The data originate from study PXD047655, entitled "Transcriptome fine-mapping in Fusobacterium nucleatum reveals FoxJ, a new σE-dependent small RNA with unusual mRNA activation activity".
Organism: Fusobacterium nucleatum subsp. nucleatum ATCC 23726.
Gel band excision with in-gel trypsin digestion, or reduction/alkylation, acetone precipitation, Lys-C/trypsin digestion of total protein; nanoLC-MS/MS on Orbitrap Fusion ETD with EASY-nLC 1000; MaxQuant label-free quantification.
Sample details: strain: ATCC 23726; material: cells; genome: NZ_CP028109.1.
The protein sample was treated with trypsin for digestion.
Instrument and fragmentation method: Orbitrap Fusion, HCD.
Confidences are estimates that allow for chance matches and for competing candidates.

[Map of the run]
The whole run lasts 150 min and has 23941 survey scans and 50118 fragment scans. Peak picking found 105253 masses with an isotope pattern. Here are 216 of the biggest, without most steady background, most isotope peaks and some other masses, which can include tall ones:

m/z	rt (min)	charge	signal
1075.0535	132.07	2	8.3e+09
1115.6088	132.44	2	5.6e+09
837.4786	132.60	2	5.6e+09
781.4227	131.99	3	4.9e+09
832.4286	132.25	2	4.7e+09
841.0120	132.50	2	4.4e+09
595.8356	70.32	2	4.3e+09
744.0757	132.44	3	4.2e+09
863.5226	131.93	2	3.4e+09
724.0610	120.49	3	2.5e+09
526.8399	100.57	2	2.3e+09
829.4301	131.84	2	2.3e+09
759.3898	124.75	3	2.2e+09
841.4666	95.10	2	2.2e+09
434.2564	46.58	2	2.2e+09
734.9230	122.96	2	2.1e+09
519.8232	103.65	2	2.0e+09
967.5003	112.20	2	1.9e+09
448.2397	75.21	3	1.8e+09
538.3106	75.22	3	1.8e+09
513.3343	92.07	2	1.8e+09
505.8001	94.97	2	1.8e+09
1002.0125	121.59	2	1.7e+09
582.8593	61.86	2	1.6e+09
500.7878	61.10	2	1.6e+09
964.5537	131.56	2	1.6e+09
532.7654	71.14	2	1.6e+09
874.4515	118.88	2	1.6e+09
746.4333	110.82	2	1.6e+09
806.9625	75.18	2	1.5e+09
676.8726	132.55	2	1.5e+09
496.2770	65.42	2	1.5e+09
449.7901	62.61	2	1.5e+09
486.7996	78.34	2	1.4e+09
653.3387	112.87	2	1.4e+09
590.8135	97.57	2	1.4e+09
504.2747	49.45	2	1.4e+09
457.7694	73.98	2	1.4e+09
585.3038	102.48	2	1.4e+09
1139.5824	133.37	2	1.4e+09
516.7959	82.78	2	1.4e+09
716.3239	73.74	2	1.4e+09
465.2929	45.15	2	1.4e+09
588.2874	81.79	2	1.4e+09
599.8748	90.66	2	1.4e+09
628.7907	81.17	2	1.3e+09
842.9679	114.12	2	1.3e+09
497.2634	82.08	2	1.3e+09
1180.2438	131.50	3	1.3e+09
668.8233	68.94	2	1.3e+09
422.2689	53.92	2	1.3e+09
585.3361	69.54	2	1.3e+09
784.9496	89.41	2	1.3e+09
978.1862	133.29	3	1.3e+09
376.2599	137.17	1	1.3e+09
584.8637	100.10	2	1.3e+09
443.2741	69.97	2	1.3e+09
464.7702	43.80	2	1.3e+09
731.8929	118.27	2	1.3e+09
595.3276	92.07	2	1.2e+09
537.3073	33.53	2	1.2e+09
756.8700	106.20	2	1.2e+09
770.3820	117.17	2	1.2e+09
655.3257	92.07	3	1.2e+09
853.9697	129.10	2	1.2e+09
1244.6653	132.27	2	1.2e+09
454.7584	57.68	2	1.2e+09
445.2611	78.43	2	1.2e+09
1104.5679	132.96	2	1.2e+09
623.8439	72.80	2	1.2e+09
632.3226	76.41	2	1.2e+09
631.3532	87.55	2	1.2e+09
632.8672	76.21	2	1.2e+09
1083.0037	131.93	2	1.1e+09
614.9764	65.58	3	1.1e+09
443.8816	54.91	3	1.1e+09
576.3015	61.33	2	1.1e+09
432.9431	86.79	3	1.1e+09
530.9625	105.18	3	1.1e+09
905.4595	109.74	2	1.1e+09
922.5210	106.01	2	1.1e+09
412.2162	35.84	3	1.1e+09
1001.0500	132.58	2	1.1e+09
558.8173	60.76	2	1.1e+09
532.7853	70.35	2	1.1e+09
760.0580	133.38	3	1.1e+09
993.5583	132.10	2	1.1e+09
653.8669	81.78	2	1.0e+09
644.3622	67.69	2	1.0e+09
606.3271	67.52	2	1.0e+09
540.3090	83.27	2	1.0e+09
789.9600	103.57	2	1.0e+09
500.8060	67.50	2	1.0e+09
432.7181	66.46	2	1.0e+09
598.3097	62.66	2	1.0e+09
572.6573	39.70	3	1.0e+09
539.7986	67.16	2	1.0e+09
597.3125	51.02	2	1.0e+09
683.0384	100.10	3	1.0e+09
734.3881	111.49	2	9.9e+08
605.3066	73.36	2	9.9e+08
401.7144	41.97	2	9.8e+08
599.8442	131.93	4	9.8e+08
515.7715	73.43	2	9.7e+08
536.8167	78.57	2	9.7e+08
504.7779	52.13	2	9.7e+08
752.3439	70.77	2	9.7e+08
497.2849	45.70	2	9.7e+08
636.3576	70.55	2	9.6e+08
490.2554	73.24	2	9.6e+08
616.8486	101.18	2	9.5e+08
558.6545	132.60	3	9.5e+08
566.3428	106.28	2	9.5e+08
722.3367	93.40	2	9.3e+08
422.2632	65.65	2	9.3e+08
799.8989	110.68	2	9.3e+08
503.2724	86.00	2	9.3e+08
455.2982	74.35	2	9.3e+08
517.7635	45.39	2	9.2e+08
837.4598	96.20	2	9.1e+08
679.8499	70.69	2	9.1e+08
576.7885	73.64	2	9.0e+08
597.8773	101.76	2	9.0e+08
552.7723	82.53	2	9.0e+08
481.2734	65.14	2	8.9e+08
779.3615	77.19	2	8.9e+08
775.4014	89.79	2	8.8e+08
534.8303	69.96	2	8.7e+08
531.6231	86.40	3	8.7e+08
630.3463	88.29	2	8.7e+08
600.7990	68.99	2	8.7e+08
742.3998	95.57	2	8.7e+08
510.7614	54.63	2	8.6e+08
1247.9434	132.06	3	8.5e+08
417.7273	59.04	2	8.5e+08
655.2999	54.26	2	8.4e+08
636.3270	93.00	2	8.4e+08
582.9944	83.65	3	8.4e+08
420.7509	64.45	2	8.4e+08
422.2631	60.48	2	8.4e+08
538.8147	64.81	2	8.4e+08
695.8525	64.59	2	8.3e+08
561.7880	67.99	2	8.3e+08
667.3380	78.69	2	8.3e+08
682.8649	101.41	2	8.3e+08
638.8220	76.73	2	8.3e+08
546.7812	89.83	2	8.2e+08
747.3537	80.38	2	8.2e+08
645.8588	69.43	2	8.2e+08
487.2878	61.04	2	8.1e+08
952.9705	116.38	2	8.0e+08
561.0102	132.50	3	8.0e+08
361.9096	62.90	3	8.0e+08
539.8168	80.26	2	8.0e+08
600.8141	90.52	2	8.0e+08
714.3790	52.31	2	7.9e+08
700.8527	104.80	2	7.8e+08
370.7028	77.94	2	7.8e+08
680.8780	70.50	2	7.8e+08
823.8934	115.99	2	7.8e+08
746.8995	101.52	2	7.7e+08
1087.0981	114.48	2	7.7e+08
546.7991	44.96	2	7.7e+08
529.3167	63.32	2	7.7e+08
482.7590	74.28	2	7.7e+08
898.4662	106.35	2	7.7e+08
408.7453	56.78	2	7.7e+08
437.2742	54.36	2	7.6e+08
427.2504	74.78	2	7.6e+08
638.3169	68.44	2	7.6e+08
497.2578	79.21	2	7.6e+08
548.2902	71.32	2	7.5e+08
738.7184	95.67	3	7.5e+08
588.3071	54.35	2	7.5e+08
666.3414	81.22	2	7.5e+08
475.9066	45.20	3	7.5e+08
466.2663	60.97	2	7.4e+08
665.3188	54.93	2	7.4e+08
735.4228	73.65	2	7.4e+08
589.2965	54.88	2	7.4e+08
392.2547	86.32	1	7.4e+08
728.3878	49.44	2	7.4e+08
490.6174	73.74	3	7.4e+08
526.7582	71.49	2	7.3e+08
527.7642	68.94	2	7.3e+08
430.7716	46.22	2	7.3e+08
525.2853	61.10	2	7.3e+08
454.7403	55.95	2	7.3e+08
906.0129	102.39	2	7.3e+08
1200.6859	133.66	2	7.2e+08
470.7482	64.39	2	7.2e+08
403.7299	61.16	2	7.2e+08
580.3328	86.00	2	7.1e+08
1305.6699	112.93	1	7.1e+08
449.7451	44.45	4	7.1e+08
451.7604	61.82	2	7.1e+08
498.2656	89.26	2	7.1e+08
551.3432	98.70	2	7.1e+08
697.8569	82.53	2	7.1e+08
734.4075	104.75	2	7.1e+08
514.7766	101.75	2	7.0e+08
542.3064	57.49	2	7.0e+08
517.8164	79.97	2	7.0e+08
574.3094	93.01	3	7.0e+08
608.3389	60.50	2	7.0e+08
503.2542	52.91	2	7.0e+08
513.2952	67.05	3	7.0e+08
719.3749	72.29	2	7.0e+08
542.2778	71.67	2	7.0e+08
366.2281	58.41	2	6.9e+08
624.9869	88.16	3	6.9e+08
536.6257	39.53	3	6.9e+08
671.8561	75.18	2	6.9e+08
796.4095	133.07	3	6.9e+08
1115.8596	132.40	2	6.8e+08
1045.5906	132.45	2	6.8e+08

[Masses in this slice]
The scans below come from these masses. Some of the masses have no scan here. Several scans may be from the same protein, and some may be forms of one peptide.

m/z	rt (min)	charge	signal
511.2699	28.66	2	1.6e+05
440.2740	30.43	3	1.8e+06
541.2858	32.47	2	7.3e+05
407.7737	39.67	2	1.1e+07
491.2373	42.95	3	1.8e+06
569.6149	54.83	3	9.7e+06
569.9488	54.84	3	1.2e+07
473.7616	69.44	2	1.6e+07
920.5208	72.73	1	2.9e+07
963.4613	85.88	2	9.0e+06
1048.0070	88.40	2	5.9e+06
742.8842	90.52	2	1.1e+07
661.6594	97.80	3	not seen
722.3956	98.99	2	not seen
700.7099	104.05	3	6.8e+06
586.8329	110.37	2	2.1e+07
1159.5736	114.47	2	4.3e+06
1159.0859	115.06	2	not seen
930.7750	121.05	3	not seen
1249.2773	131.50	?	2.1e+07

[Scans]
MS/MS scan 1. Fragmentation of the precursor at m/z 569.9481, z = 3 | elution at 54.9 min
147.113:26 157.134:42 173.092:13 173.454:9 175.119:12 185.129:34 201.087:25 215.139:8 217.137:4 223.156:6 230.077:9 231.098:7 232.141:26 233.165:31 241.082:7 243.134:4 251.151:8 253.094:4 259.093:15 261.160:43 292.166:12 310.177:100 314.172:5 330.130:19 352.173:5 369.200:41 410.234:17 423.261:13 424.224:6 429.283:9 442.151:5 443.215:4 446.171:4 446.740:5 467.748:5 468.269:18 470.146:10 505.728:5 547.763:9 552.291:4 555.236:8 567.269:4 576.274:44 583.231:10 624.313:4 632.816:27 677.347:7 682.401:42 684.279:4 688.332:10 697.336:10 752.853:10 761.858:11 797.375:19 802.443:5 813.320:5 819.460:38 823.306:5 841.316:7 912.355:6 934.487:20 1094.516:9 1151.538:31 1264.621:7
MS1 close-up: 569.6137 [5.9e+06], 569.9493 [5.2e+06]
Rank 1: IAEELGC(+57.02)DHITVHGR with an M+1 precursor
Estimated confidence: probable
Close rivals: IAEEIGC(+57.02)DHITVHGR with an M+1 precursor, outside chance
Explained peaks for the first candidate: y10++ (576.27), y6 (682.40), a2 (157.13), y3 (369.20), y7 (819.46), b2 (185.13), y10 (1151.54), y11++ (632.82), y2 (232.14), int AE (201.09), y8 (934.49), int AEE (330.13), y14++ (797.38), y4 (468.27), y7++ (410.23), int EE (259.09), int AE-CO (173.09), y1 (175.12), y13++ (761.86), y12-H2O++ (688.33), y13-H2O++ (752.85), y12++ (697.34), int GC(+57.02)DH (470.15), y9 (1094.52), y9++ (547.76), int HI (251.15), int IT (215.14), int EE-CO (231.10), y11 (1264.62), int EE-H2O (241.08), int HI-CO (223.16), y3-NH3 (352.17), b3 (314.17), y8++ (467.75), int DH (253.09), int EL (243.13), int LGC(+57.02)D (446.17), y5-NH3 (552.29), b4 (443.22), y10-H2O++ (567.27)

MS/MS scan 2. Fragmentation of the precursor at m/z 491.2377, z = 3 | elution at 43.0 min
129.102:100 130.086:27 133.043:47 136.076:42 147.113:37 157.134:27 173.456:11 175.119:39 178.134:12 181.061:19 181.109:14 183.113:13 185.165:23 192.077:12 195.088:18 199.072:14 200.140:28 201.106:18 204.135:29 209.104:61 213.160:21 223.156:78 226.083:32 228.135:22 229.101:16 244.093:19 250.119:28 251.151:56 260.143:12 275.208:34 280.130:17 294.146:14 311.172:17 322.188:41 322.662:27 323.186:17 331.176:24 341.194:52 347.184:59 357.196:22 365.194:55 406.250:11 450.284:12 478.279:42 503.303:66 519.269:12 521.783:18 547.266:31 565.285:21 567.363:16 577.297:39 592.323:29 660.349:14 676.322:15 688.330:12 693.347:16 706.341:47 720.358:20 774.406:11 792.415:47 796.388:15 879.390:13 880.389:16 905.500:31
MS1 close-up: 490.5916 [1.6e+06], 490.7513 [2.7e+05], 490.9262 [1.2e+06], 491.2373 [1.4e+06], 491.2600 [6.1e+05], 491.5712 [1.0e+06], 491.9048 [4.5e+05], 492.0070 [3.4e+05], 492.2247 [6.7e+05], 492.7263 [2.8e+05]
Rank 1: HINLNC(+57.02)GC(+57.02)PMKK
Estimated confidence: secure
Close rivals: none
Explained peaks: y1-H2O (129.10), a2 (223.16), y4 (503.30), b3-H2O (347.18), b2 (251.15), b3 (365.19), imm(C(cam)) (133.04), b4 (478.28), y1 (147.11), y2 (275.21), b5 (592.32), y1-NH3 (130.09), int PMK (357.20), y6 (720.36), y7 (880.39), a4 (450.28), y3 (406.25)
Probable co-eluting peptide: ENIAHIVQSHHGK, charge 3, m/z 490.59; its peaks: y2 (204.14), b2 (244.09), y3 (341.19), y5 (565.29), y6 (693.35), y7 (792.42), y8 (905.50)

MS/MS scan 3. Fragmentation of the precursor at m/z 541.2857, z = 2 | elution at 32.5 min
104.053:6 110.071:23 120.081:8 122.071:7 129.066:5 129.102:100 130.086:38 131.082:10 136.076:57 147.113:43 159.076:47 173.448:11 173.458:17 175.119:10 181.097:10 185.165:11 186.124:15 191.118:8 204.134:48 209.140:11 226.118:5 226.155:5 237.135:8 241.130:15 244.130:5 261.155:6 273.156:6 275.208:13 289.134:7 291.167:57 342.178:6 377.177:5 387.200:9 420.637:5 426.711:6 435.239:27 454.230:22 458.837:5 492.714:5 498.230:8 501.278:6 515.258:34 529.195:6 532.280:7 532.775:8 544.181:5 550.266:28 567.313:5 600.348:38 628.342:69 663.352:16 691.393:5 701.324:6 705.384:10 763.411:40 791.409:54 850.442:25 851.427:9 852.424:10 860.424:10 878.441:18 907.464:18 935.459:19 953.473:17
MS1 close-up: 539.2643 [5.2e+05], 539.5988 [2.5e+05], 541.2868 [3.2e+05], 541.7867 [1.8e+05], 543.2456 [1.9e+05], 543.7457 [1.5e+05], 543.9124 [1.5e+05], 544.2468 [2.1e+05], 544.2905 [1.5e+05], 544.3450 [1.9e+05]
Rank 1: TREQLYSGK
Estimated confidence: secure
Close rivals: none
Explained peaks: y1-H2O (129.10), b5 (628.34), y3 (291.17), imm(Y) (136.08), b6 (791.41), y2 (204.13), y1 (147.11), a6 (763.41), y1-NH3 (130.09), a5 (600.35), b4 (515.26), a7 (850.44), y4 (454.23), b8 (935.46), a8 (907.46), b7 (878.44), y2-H2O (186.12), b2-NH3 (241.13), b7-H2O (860.42), b3 (387.20), b4-NH3 (498.23), precursor-NH3++ (532.78), precursor-H2O++ (532.28), y3-H2O (273.16), y5 (567.31)

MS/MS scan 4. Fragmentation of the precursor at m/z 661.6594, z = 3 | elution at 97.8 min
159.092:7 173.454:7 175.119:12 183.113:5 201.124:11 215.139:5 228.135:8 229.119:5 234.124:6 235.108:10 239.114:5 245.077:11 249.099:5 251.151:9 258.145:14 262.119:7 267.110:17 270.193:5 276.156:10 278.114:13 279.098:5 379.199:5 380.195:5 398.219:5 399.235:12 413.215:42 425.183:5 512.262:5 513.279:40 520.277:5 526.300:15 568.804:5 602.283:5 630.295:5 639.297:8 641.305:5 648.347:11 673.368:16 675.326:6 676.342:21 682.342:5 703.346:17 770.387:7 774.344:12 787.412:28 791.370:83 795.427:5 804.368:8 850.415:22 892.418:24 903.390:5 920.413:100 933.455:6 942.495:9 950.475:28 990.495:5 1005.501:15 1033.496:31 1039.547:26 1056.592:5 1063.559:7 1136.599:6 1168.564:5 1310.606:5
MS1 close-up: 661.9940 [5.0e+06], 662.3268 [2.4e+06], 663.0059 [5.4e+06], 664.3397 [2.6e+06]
Rank 1: RLENYDELYNFLHEK
Estimated confidence: secure
Close rivals: none
Explained peaks: b7 (920.41), b6 (791.37), y3 (413.22), b4 (513.28), b8 (1033.50), y7 (950.48), y6 (787.41), a7 (892.42), b5 (676.34), int HE (267.11), y5 (673.37), y4 (526.30), a8 (1005.50), y2-H2O (258.15), int NY (278.11), b6-NH3 (774.34), b3 (399.24), a5 (648.35), int DE (245.08), y2 (276.16), int LH (251.15), y6-NH3 (770.39), y8 (1063.56), int NF (262.12), int NF-CO (234.12), y7-NH3 (933.46), b7-NH3 (903.39), int NFLH (512.26), int HE-CO (239.11), int HE-H2O (249.10), b2 (270.19), int FLH (398.22), int LHE (380.20), int YD (279.10), int YNF (425.18), b10 (1310.61)

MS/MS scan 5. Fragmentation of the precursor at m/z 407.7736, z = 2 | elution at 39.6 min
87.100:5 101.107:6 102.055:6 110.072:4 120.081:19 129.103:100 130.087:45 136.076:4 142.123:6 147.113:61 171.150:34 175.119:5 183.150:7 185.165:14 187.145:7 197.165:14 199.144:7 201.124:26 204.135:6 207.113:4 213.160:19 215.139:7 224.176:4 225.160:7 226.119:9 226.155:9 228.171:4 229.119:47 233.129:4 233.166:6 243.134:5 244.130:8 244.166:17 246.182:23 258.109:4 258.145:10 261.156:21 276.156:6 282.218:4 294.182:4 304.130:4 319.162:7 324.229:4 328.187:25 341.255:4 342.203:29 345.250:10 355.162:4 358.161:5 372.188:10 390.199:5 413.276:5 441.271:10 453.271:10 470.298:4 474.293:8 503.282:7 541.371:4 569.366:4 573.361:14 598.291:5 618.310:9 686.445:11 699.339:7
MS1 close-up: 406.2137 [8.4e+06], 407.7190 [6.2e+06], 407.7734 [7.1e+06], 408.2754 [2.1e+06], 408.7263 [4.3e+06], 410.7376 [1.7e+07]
Rank 1: KLVEVVK
Estimated confidence: secure
Close rivals: none
Explained peaks: y1-H2O (129.10), y1 (147.11), y1-NH3 (130.09), int LVE (342.20), int VEV (328.19), y2 (246.18), y5 (573.36), y6 (686.45), y3 (345.25), int LVEV (441.27), b4-NH3 (453.27), y4 (474.29), b2-NH3 (225.16), imm(E) (102.06), a1 (101.11), b4 (470.30), b3-NH3 (324.23), b2-H2O (224.18), y2-H2O (228.17), b3 (341.26), b5 (569.37), a5 (541.37)

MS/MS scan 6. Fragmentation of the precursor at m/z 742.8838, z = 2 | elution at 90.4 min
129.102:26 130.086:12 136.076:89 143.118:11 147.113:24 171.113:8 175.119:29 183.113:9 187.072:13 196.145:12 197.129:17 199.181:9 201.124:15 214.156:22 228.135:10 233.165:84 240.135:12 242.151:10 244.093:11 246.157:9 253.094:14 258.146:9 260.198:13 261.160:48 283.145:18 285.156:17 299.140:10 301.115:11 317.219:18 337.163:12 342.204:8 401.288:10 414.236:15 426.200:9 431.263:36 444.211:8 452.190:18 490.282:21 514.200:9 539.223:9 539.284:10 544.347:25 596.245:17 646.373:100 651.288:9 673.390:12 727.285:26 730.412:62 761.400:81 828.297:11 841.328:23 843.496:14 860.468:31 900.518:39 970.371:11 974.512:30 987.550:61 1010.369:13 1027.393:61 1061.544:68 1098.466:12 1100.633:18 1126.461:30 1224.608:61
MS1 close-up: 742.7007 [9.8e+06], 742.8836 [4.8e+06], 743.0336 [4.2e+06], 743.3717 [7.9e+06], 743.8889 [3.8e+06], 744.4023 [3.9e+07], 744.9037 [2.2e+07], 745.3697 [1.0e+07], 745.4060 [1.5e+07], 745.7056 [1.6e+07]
Rank 1: IFYSNVDGVMLAR
Estimated confidence: secure
Close rivals: none
Explained peaks: y6 (646.37), imm(Y) (136.08), a2 (233.17), y7 (761.40), y10 (1061.54), y11 (1224.61), b2 (261.16), y8 (860.47), y9 (974.51), y1 (175.12), y4 (490.28), y2 (246.16)
Probable co-eluting peptide: AQHDSGMNEGVISGLGEINGLK, charge 3, m/z 742.70; its peaks: y1 (147.11), y2 (260.20), y3 (317.22), b3 (337.16), y4 (431.26), b4 (452.19), b5 (539.22), y5 (544.35), b6 (596.25), y6 (673.39), b7 (727.29), y7 (730.41), b8 (841.33), y8 (843.50), y9 (900.52), b9 (970.37), y10 (987.55), b10 (1027.39), y11 (1100.63), b11 (1126.46)

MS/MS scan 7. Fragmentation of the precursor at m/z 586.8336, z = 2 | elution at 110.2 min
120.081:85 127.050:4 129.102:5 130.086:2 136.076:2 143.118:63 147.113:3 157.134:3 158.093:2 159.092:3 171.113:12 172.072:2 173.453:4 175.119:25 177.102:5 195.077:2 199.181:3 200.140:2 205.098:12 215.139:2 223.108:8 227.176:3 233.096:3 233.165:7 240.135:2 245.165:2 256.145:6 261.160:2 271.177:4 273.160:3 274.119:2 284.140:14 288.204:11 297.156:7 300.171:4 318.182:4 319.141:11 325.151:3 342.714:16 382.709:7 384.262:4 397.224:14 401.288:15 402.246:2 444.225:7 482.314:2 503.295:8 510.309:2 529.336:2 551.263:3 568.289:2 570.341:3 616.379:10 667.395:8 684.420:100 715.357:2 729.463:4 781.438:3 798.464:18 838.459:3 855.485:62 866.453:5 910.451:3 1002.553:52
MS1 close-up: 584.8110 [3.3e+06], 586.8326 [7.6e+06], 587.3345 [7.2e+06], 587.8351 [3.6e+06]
Rank 1: GIFGNPWLIR
Estimated confidence: secure
Close rivals: none
Explained peaks: y5 (684.42), imm(F) (120.08), a2 (143.12), y7 (855.49), y8 (1002.55), y1 (175.12), y6 (798.46), y5++ (342.71), y3 (401.29), int PW (284.14), int PWL (397.22), int FG (205.10), b2 (171.11), y2 (288.20), int FGN (319.14), y5-NH3 (667.40), int IF-CO (233.17), int PW-CO (256.15), int FG-CO (177.10), y2-NH3 (271.18), b3 (318.18), b3-H2O (300.17), y3-NH3 (384.26), y4-NH3 (570.34), y6-NH3 (781.44), int LI-CO (199.18), int LI (227.18), y7-NH3 (838.46), imm(W) (159.09), int PWLI (510.31), y1-NH3 (158.09), int IF (261.16), int GN (172.07), b6-H2O (568.29)
Probable co-eluting peptide: KLSTVLEEEILTNIR, charge 3, m/z 586.67; its peaks: y3 (402.25), y4 (503.30), b5 (529.34), y5 (616.38), y6 (729.46)

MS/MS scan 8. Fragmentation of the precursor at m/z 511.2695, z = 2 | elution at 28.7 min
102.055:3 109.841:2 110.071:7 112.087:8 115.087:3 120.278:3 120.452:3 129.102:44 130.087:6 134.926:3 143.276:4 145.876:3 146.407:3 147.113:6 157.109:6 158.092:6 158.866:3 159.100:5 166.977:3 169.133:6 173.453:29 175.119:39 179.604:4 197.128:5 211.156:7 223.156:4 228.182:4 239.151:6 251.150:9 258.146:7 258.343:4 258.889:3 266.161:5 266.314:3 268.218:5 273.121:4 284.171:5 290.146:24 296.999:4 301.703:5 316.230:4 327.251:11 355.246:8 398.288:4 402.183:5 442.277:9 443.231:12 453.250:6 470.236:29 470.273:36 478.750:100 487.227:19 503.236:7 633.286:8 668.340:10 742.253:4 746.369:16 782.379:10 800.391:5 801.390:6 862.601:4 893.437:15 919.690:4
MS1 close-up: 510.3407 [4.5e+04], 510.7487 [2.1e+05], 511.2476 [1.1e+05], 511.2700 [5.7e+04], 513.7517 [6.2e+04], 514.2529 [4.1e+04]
Rank 1: KFINNEEK
Estimated confidence: probable
Close rivals: none
Explained peaks: y1-H2O (129.10), b6 (746.37), y7 (893.44), y5 (633.29), y2-H2O (258.15), y1 (147.11), y1-NH3 (130.09), imm(E) (102.06)

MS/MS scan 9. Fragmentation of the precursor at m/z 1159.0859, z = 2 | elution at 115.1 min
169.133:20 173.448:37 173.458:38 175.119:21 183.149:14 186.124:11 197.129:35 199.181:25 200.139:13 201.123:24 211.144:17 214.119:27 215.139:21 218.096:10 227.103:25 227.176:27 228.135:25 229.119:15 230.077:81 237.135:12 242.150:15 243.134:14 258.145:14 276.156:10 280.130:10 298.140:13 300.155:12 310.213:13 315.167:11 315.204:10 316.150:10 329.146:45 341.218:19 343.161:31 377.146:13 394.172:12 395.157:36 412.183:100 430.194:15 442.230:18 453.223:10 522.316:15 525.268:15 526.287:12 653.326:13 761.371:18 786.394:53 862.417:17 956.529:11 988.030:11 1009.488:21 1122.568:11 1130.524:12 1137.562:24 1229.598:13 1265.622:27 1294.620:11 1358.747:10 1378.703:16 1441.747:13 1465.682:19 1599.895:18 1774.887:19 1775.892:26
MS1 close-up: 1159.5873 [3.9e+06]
Rank 1: DNISIPVIGNGDIFTGEDALEK
Estimated confidence: secure
Close rivals: none
Explained peaks: b4-H2O (412.18), b2 (230.08), b3 (343.16), y17 M+1 (1775.89), y9 (1009.49), y14 (1465.68), y17 (1774.89), y7 (761.37), y8 (862.42), b5-H2O (525.27), b4 (430.19), y2-H2O (258.15), int IPV (310.21), int DAL (300.16), y12 (1294.62), y10 (1122.57), a3 (315.17), y2 (276.16)

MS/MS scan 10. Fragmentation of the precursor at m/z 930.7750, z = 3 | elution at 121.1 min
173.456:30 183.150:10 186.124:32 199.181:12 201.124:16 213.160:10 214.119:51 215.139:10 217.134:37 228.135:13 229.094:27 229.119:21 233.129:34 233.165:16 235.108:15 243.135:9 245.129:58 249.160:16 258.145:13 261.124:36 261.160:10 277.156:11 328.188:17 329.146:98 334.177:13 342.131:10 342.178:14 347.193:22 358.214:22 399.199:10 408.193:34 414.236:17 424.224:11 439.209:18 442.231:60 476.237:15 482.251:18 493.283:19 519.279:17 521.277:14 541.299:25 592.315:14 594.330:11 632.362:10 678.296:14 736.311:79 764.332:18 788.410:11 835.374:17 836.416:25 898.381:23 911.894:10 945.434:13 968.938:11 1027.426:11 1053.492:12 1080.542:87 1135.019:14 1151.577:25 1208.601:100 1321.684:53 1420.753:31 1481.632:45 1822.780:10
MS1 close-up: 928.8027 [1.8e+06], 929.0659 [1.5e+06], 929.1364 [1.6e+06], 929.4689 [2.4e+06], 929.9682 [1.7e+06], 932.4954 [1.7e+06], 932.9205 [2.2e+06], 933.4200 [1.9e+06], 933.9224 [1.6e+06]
Rank 1: YPFIYAVIGFHPDEIEGYSDEAEK with an M+1 precursor
Estimated confidence: probable
Close rivals: none
Explained peaks: y13 (1481.63), b2 (261.12), b3 (408.19), a2 (233.13), y8 (898.38), y3 (347.19), a4 (493.28), y4 (476.24), b4 (521.28), y6 (678.30), y20++ (1135.02), y2-H2O (258.15), y19++ (1053.49), y9 (1027.43), y16++ (911.89), y16 (1822.78)

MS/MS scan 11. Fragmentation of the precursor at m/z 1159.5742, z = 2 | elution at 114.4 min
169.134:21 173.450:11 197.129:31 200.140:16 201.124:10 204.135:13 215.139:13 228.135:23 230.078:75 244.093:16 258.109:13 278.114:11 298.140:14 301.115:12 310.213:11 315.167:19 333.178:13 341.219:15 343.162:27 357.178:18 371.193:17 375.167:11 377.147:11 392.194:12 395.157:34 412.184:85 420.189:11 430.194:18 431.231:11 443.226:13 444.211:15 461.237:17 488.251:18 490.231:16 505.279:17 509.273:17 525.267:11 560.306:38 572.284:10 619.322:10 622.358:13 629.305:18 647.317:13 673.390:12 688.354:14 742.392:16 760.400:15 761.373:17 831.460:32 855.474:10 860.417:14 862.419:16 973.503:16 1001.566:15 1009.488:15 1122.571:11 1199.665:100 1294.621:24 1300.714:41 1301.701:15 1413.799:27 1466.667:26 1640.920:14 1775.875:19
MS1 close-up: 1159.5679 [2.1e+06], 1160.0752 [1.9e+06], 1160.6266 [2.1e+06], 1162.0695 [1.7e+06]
Relative to scan 9, the neutral mass is about 0.98 Da heavier. Recurring here: scan 9's b2, b3, b4, y7, y8, y9, y10 and y12. Shifted by that mass: scan 9's y14 to 1466.67, y17 to 1775.88.
Rank 1: DNISIPVIGN(+0.98)GDIFTGEDALEK
Estimated confidence: probable
Close rivals: none
Explained peaks: b4-H2O (412.18), b2 (230.08), b3 (343.16), y14 (1466.67), y12 (1294.62), y17 (1775.88), a3 (315.17), b4 (430.19), y7 (761.37), y8 (862.42), y9 (1009.49), int IPV (310.21), y10 (1122.57), b5-H2O (525.27)

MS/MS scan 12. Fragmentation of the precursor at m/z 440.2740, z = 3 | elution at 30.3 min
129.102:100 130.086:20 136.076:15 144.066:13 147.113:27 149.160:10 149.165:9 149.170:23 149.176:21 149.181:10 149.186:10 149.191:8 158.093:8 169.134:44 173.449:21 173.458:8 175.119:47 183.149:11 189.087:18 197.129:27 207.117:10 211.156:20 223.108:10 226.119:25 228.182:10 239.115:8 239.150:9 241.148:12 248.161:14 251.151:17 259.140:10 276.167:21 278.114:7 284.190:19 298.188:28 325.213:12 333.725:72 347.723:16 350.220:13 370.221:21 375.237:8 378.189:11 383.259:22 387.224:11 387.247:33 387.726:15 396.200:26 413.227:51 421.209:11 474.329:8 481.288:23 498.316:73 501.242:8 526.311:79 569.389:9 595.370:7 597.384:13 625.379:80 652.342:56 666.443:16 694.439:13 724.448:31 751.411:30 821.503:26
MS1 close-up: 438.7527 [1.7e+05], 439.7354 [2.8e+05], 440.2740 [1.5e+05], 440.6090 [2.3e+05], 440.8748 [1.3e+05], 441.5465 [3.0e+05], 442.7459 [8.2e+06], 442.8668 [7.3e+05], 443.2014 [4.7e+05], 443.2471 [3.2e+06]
Rank 1: RVNKPVVIHTR
Estimated confidence: secure
Close rivals: none
Explained peaks: y5 (625.38), y4 (526.31), b4 (498.32), y3 (413.23), y1 (175.12), int PV-CO (169.13), y6 (724.45), b5++ (298.19), int PV (197.13), y7 (821.50), y3-NH3 (396.20), b4-NH3 (481.29), y2 (276.17), b3 (370.22), int IH (251.15), b6++ (347.72), a6 (666.44), b6 (694.44), int VIH (350.22), b4-NH3++ (241.15), y3++ (207.12), a2 (228.18), y2-NH3 (259.14), b2-NH3 (239.15), y1-NH3 (158.09), int HT (239.12), b5 (595.37)

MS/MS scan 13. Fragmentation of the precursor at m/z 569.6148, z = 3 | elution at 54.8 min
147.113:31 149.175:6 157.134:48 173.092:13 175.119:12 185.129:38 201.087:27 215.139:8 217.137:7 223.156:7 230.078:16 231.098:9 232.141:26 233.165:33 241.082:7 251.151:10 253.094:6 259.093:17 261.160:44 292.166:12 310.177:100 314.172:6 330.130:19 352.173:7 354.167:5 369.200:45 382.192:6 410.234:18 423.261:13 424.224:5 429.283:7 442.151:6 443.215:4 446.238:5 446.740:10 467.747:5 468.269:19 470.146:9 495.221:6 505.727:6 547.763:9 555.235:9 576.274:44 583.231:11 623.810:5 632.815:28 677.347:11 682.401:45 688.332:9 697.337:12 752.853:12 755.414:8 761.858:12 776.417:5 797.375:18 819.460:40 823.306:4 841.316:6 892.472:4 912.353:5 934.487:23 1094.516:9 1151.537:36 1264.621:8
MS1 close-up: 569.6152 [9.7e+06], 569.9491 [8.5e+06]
Rank 1: IAEELGC(+57.02)DHITVHGR
Estimated confidence: favoured
Close rivals: IAEEIGC(+57.02)DHITVHGR, outside chance
Explained peaks for the first candidate: a2 (157.13), y6 (682.40), y3 (369.20), y10++ (576.27), y7 (819.46), b2 (185.13), y10 (1151.54), y11++ (632.82), int AE (201.09), y2 (232.14), y8 (934.49), int AEE (330.13), y4 (468.27), y7++ (410.23), y14++ (797.38), int EE (259.09), int AE-CO (173.09), y13-H2O++ (752.85), y12++ (697.34), y1 (175.12), y13++ (761.86), int HI (251.15), int EE-CO (231.10), y12-H2O++ (688.33), y9++ (547.76), y9 (1094.52), int GC(+57.02)DH (470.15), int IT (215.14), y11 (1264.62), int HI-CO (223.16), y3-NH3 (352.17), int EE-H2O (241.08), b3 (314.17), int DH (253.09), y8++ (467.75), y11-H2O++ (623.81), b4 (443.22)

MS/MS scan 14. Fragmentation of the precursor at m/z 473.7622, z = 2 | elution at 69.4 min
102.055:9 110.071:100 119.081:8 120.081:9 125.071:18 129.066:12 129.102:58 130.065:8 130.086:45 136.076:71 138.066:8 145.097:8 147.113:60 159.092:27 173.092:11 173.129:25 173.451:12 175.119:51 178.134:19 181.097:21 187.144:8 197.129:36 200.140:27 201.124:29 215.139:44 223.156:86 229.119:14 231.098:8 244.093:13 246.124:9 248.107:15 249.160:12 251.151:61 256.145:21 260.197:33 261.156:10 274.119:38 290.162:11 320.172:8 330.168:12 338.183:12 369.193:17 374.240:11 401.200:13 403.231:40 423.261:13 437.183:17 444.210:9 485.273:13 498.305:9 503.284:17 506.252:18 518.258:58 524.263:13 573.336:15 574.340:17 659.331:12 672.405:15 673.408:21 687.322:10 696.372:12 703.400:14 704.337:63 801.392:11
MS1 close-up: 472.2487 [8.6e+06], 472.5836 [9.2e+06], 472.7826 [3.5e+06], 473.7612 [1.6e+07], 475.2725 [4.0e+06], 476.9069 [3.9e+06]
Rank 1: HISWYLK
Estimated confidence: secure
Close rivals: none
Explained peaks: imm(H) (110.07), a2 (223.16), imm(Y) (136.08), b2 (251.15), y1 (147.11), y1-H2O (129.10), y1-NH3 (130.09), y2 (260.20), imm(W) (159.09), b4-H2O (506.25), int SWY (437.18), b4 (524.26), y3 (423.26), a5 (659.33), y5 (696.37), b3 (338.18), b5 (687.32), b3-H2O (320.17)
Probable co-eluting peptide: GSPWDLDR, charge 2, m/z 473.23; its peaks: y1 (175.12), y3 (403.23), y4 (518.26), y5 (704.34), y6 (801.39)

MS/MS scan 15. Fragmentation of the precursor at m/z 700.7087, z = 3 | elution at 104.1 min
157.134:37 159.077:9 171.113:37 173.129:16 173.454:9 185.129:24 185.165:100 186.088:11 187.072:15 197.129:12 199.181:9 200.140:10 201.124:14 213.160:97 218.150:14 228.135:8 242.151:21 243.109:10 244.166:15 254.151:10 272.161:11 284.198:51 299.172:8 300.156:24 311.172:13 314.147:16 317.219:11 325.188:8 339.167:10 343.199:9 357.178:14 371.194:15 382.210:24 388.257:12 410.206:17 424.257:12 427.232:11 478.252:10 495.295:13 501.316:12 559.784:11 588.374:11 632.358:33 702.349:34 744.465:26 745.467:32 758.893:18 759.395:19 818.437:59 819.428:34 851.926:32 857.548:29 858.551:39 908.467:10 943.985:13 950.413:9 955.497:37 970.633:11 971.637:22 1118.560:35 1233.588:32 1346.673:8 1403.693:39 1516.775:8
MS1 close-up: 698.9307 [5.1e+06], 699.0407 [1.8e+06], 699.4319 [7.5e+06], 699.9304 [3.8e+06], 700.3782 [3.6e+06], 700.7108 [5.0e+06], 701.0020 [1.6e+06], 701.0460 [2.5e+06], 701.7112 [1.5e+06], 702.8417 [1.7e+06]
Rank 1: VLAIGEIGLDYHWMTRPK with an M+1 precursor
Estimated confidence: secure
Close rivals: none
Explained peaks: a2 (185.17), b2 (213.16), y6 (818.44), b3 (284.20), y11 (1403.69), int IG (171.11), y7 (955.50), int LA-CO (157.13), y8 (1118.56), y11++ (702.35), y5 (632.36), y14++ (851.93), y9 (1233.59), int LA (185.13), int IGE (300.16), int AIG (242.15), y12++ M+1 (759.40), y12++ (758.89), int GE (187.07), y2 (244.17), int AIGE (371.19), int GEIG (357.18), y16++ (943.99), y4 (501.32), y8++ (559.78), y15++ (908.47), y7++ (478.25), int GE-CO (159.08), y12 (1516.78), y10 (1346.67)

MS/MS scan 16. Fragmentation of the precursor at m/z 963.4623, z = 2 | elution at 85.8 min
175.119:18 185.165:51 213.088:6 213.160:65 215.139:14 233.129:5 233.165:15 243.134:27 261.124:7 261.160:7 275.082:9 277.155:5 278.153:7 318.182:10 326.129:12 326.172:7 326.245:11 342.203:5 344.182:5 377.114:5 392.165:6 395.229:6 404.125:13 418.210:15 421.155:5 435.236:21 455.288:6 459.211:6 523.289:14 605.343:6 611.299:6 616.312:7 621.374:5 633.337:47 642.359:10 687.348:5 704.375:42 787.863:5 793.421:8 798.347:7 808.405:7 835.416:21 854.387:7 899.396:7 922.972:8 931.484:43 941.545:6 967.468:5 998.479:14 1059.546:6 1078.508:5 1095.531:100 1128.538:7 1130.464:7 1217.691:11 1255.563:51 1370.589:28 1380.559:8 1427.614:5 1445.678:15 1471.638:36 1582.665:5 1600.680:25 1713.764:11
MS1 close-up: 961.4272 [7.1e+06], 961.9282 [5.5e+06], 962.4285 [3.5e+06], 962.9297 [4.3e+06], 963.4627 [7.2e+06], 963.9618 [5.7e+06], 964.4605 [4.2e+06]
Rank 1: LVIETDC(+57.02)PYMAPTPYR
Estimated confidence: secure
Close rivals: none
Explained peaks: y9 (1095.53), b2 (213.16), a2 (185.17), y10 (1255.56), y5 (633.34), y6 (704.38), y12 (1471.64), y11 (1370.59), int IE (243.13), y13 (1600.68), y3 (435.24), y7 (835.42), y1 (175.12), y3-NH3 (418.21), y8 (998.48), int IE-CO (215.14), y14 (1713.76), b3 (326.25), int PY (261.12), y5-NH3 (616.31), int IET-H2O (326.17), int PYM (392.17), int IETD (459.21), b4 (455.29), int C(+57.02)PY (421.16), int PY-CO (233.13), int IET (344.18), y13-H2O (1582.67), int TDC(+57.02) (377.11), y9-NH3 (1078.51), y6-NH3 (687.35), int VIE (342.20)
Probable co-eluting peptide: FLGAGVSYC(+57.02)ATC(+57.02)DGAFTK, charge 2, m/z 962.93; its peaks: b2 (261.16), b3 (318.18), y3 (395.23), y5 (523.29), y7 (798.35), y8 (899.40), y10 (1130.46), y12 (1380.56)

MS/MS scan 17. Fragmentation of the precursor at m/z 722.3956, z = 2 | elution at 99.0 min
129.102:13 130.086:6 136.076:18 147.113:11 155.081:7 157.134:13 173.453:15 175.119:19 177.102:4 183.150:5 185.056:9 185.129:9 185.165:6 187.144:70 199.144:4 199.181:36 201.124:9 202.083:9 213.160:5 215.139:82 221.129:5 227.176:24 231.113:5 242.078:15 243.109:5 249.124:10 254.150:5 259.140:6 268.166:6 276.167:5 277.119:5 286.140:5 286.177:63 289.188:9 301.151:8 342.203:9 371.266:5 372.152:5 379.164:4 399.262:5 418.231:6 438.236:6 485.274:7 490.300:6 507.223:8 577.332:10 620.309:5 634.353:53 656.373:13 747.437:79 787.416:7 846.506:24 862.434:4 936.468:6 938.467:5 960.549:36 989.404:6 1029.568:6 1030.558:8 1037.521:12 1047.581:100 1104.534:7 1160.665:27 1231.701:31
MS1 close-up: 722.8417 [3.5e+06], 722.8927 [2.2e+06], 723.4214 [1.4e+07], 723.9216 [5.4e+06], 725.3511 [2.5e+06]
Rank 1: ILINQELLDNMK
Estimated confidence: probable
Close rivals: none
Explained peaks: a2 (199.18), b2 (227.18), y1-H2O (129.10), y1 (147.11), y4 (507.22), y9 (1104.53), y1-NH3 (130.09), y5 (620.31), y7 (862.43)

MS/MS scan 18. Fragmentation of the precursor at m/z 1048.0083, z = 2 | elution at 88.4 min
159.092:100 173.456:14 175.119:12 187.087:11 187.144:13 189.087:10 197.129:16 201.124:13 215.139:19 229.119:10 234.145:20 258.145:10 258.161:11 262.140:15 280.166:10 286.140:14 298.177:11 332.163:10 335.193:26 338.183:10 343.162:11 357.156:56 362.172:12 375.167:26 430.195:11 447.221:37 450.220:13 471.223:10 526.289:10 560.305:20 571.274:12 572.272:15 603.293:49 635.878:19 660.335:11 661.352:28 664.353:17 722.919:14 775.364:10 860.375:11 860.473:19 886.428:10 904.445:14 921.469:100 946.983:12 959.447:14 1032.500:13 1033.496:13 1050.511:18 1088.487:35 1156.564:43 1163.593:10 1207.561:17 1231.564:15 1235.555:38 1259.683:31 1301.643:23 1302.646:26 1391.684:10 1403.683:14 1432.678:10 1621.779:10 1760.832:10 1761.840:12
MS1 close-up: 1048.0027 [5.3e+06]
Rank 1: STWVTENNLEPYTLNADK
Estimated confidence: secure
Close rivals: none
Explained peaks: imm(W) (159.09), y8 (921.47), b3-H2O (357.16), y4 (447.22), y6 (661.35), b3 (375.17), y5 (560.31), y9 (1050.51), y2 (262.14), y8-NH3 (904.45), y9-H2O M+1 (1033.50), y9-H2O (1032.50), int PYT (362.17), int PYTLNA (660.34), y4-NH3 (430.20), int ENNL (471.22), y10 (1163.59), y14 (1621.78), y12 (1391.68), b2 (189.09)

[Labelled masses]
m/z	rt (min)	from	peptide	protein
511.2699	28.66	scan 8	KFINNEEK	Ser/Thr phosphatase family protein (D5RF87)
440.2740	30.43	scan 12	RVNKPVVIHTR	tatD
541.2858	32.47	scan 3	TREQLYSGK	nifR
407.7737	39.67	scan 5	KLVEVVK	tatD
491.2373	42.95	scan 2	HINLNC(+57.02)GC(+57.02)PMKK	nifR
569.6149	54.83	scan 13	IAEELGC(+57.02)DHITVHGR (I or L uncertain)	nifR
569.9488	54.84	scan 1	IAEELGC(+57.02)DHITVHGR with an M+1 precursor	nifR
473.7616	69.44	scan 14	HISWYLK	nifR
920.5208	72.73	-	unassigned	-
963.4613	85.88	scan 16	LVIETDC(+57.02)PYMAPTPYR	tatD
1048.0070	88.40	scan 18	STWVTENNLEPYTLNADK	Ser/Thr phosphatase family protein (D5RF87)
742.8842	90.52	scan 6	IFYSNVDGVMLAR	nifR
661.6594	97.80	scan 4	RLENYDELYNFLHEK	Ser/Thr phosphatase family protein (D5RF87)
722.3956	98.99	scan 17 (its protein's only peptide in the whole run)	ILINQELLDNMK	Radical SAM domain protein (D5RER2) (rests on one peptide)
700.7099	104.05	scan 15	VLAIGEIGLDYHWMTRPK with an M+1 precursor	tatD
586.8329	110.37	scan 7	GIFGNPWLIR	nifR
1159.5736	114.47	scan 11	DNISIPVIGN(+0.98)GDIFTGEDALEK	nifR
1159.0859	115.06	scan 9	DNISIPVIGNGDIFTGEDALEK	nifR
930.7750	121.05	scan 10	YPFIYAVIGFHPDEIEGYSDEAEK with an M+1 precursor	tatD
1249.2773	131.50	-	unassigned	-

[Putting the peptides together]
- Scans 1, 2, 3, 6, 7, 9, 11, 13 and 14: 7 peptides of tRNA-dihydrouridine synthase (nifR, D5RBP9). These scans cover residues 83-94, 148-171, 182-226 and 272-278 of its 307 residues.
- Scans 4, 8 and 18: 3 peptides of Ser/Thr phosphatase family protein (HMPREF0397_1872, D5RF87). These scans cover residues 16-33, 242-249 and 625-639 of its 730 residues.
- Scans 5, 10, 12, 15 and 16: 5 peptides of Hydrolase, TatD family (tatD, D5RCA4). These scans cover residues 53-76, 87-104, 120-130, 182-188 and 195-210 of its 252 residues.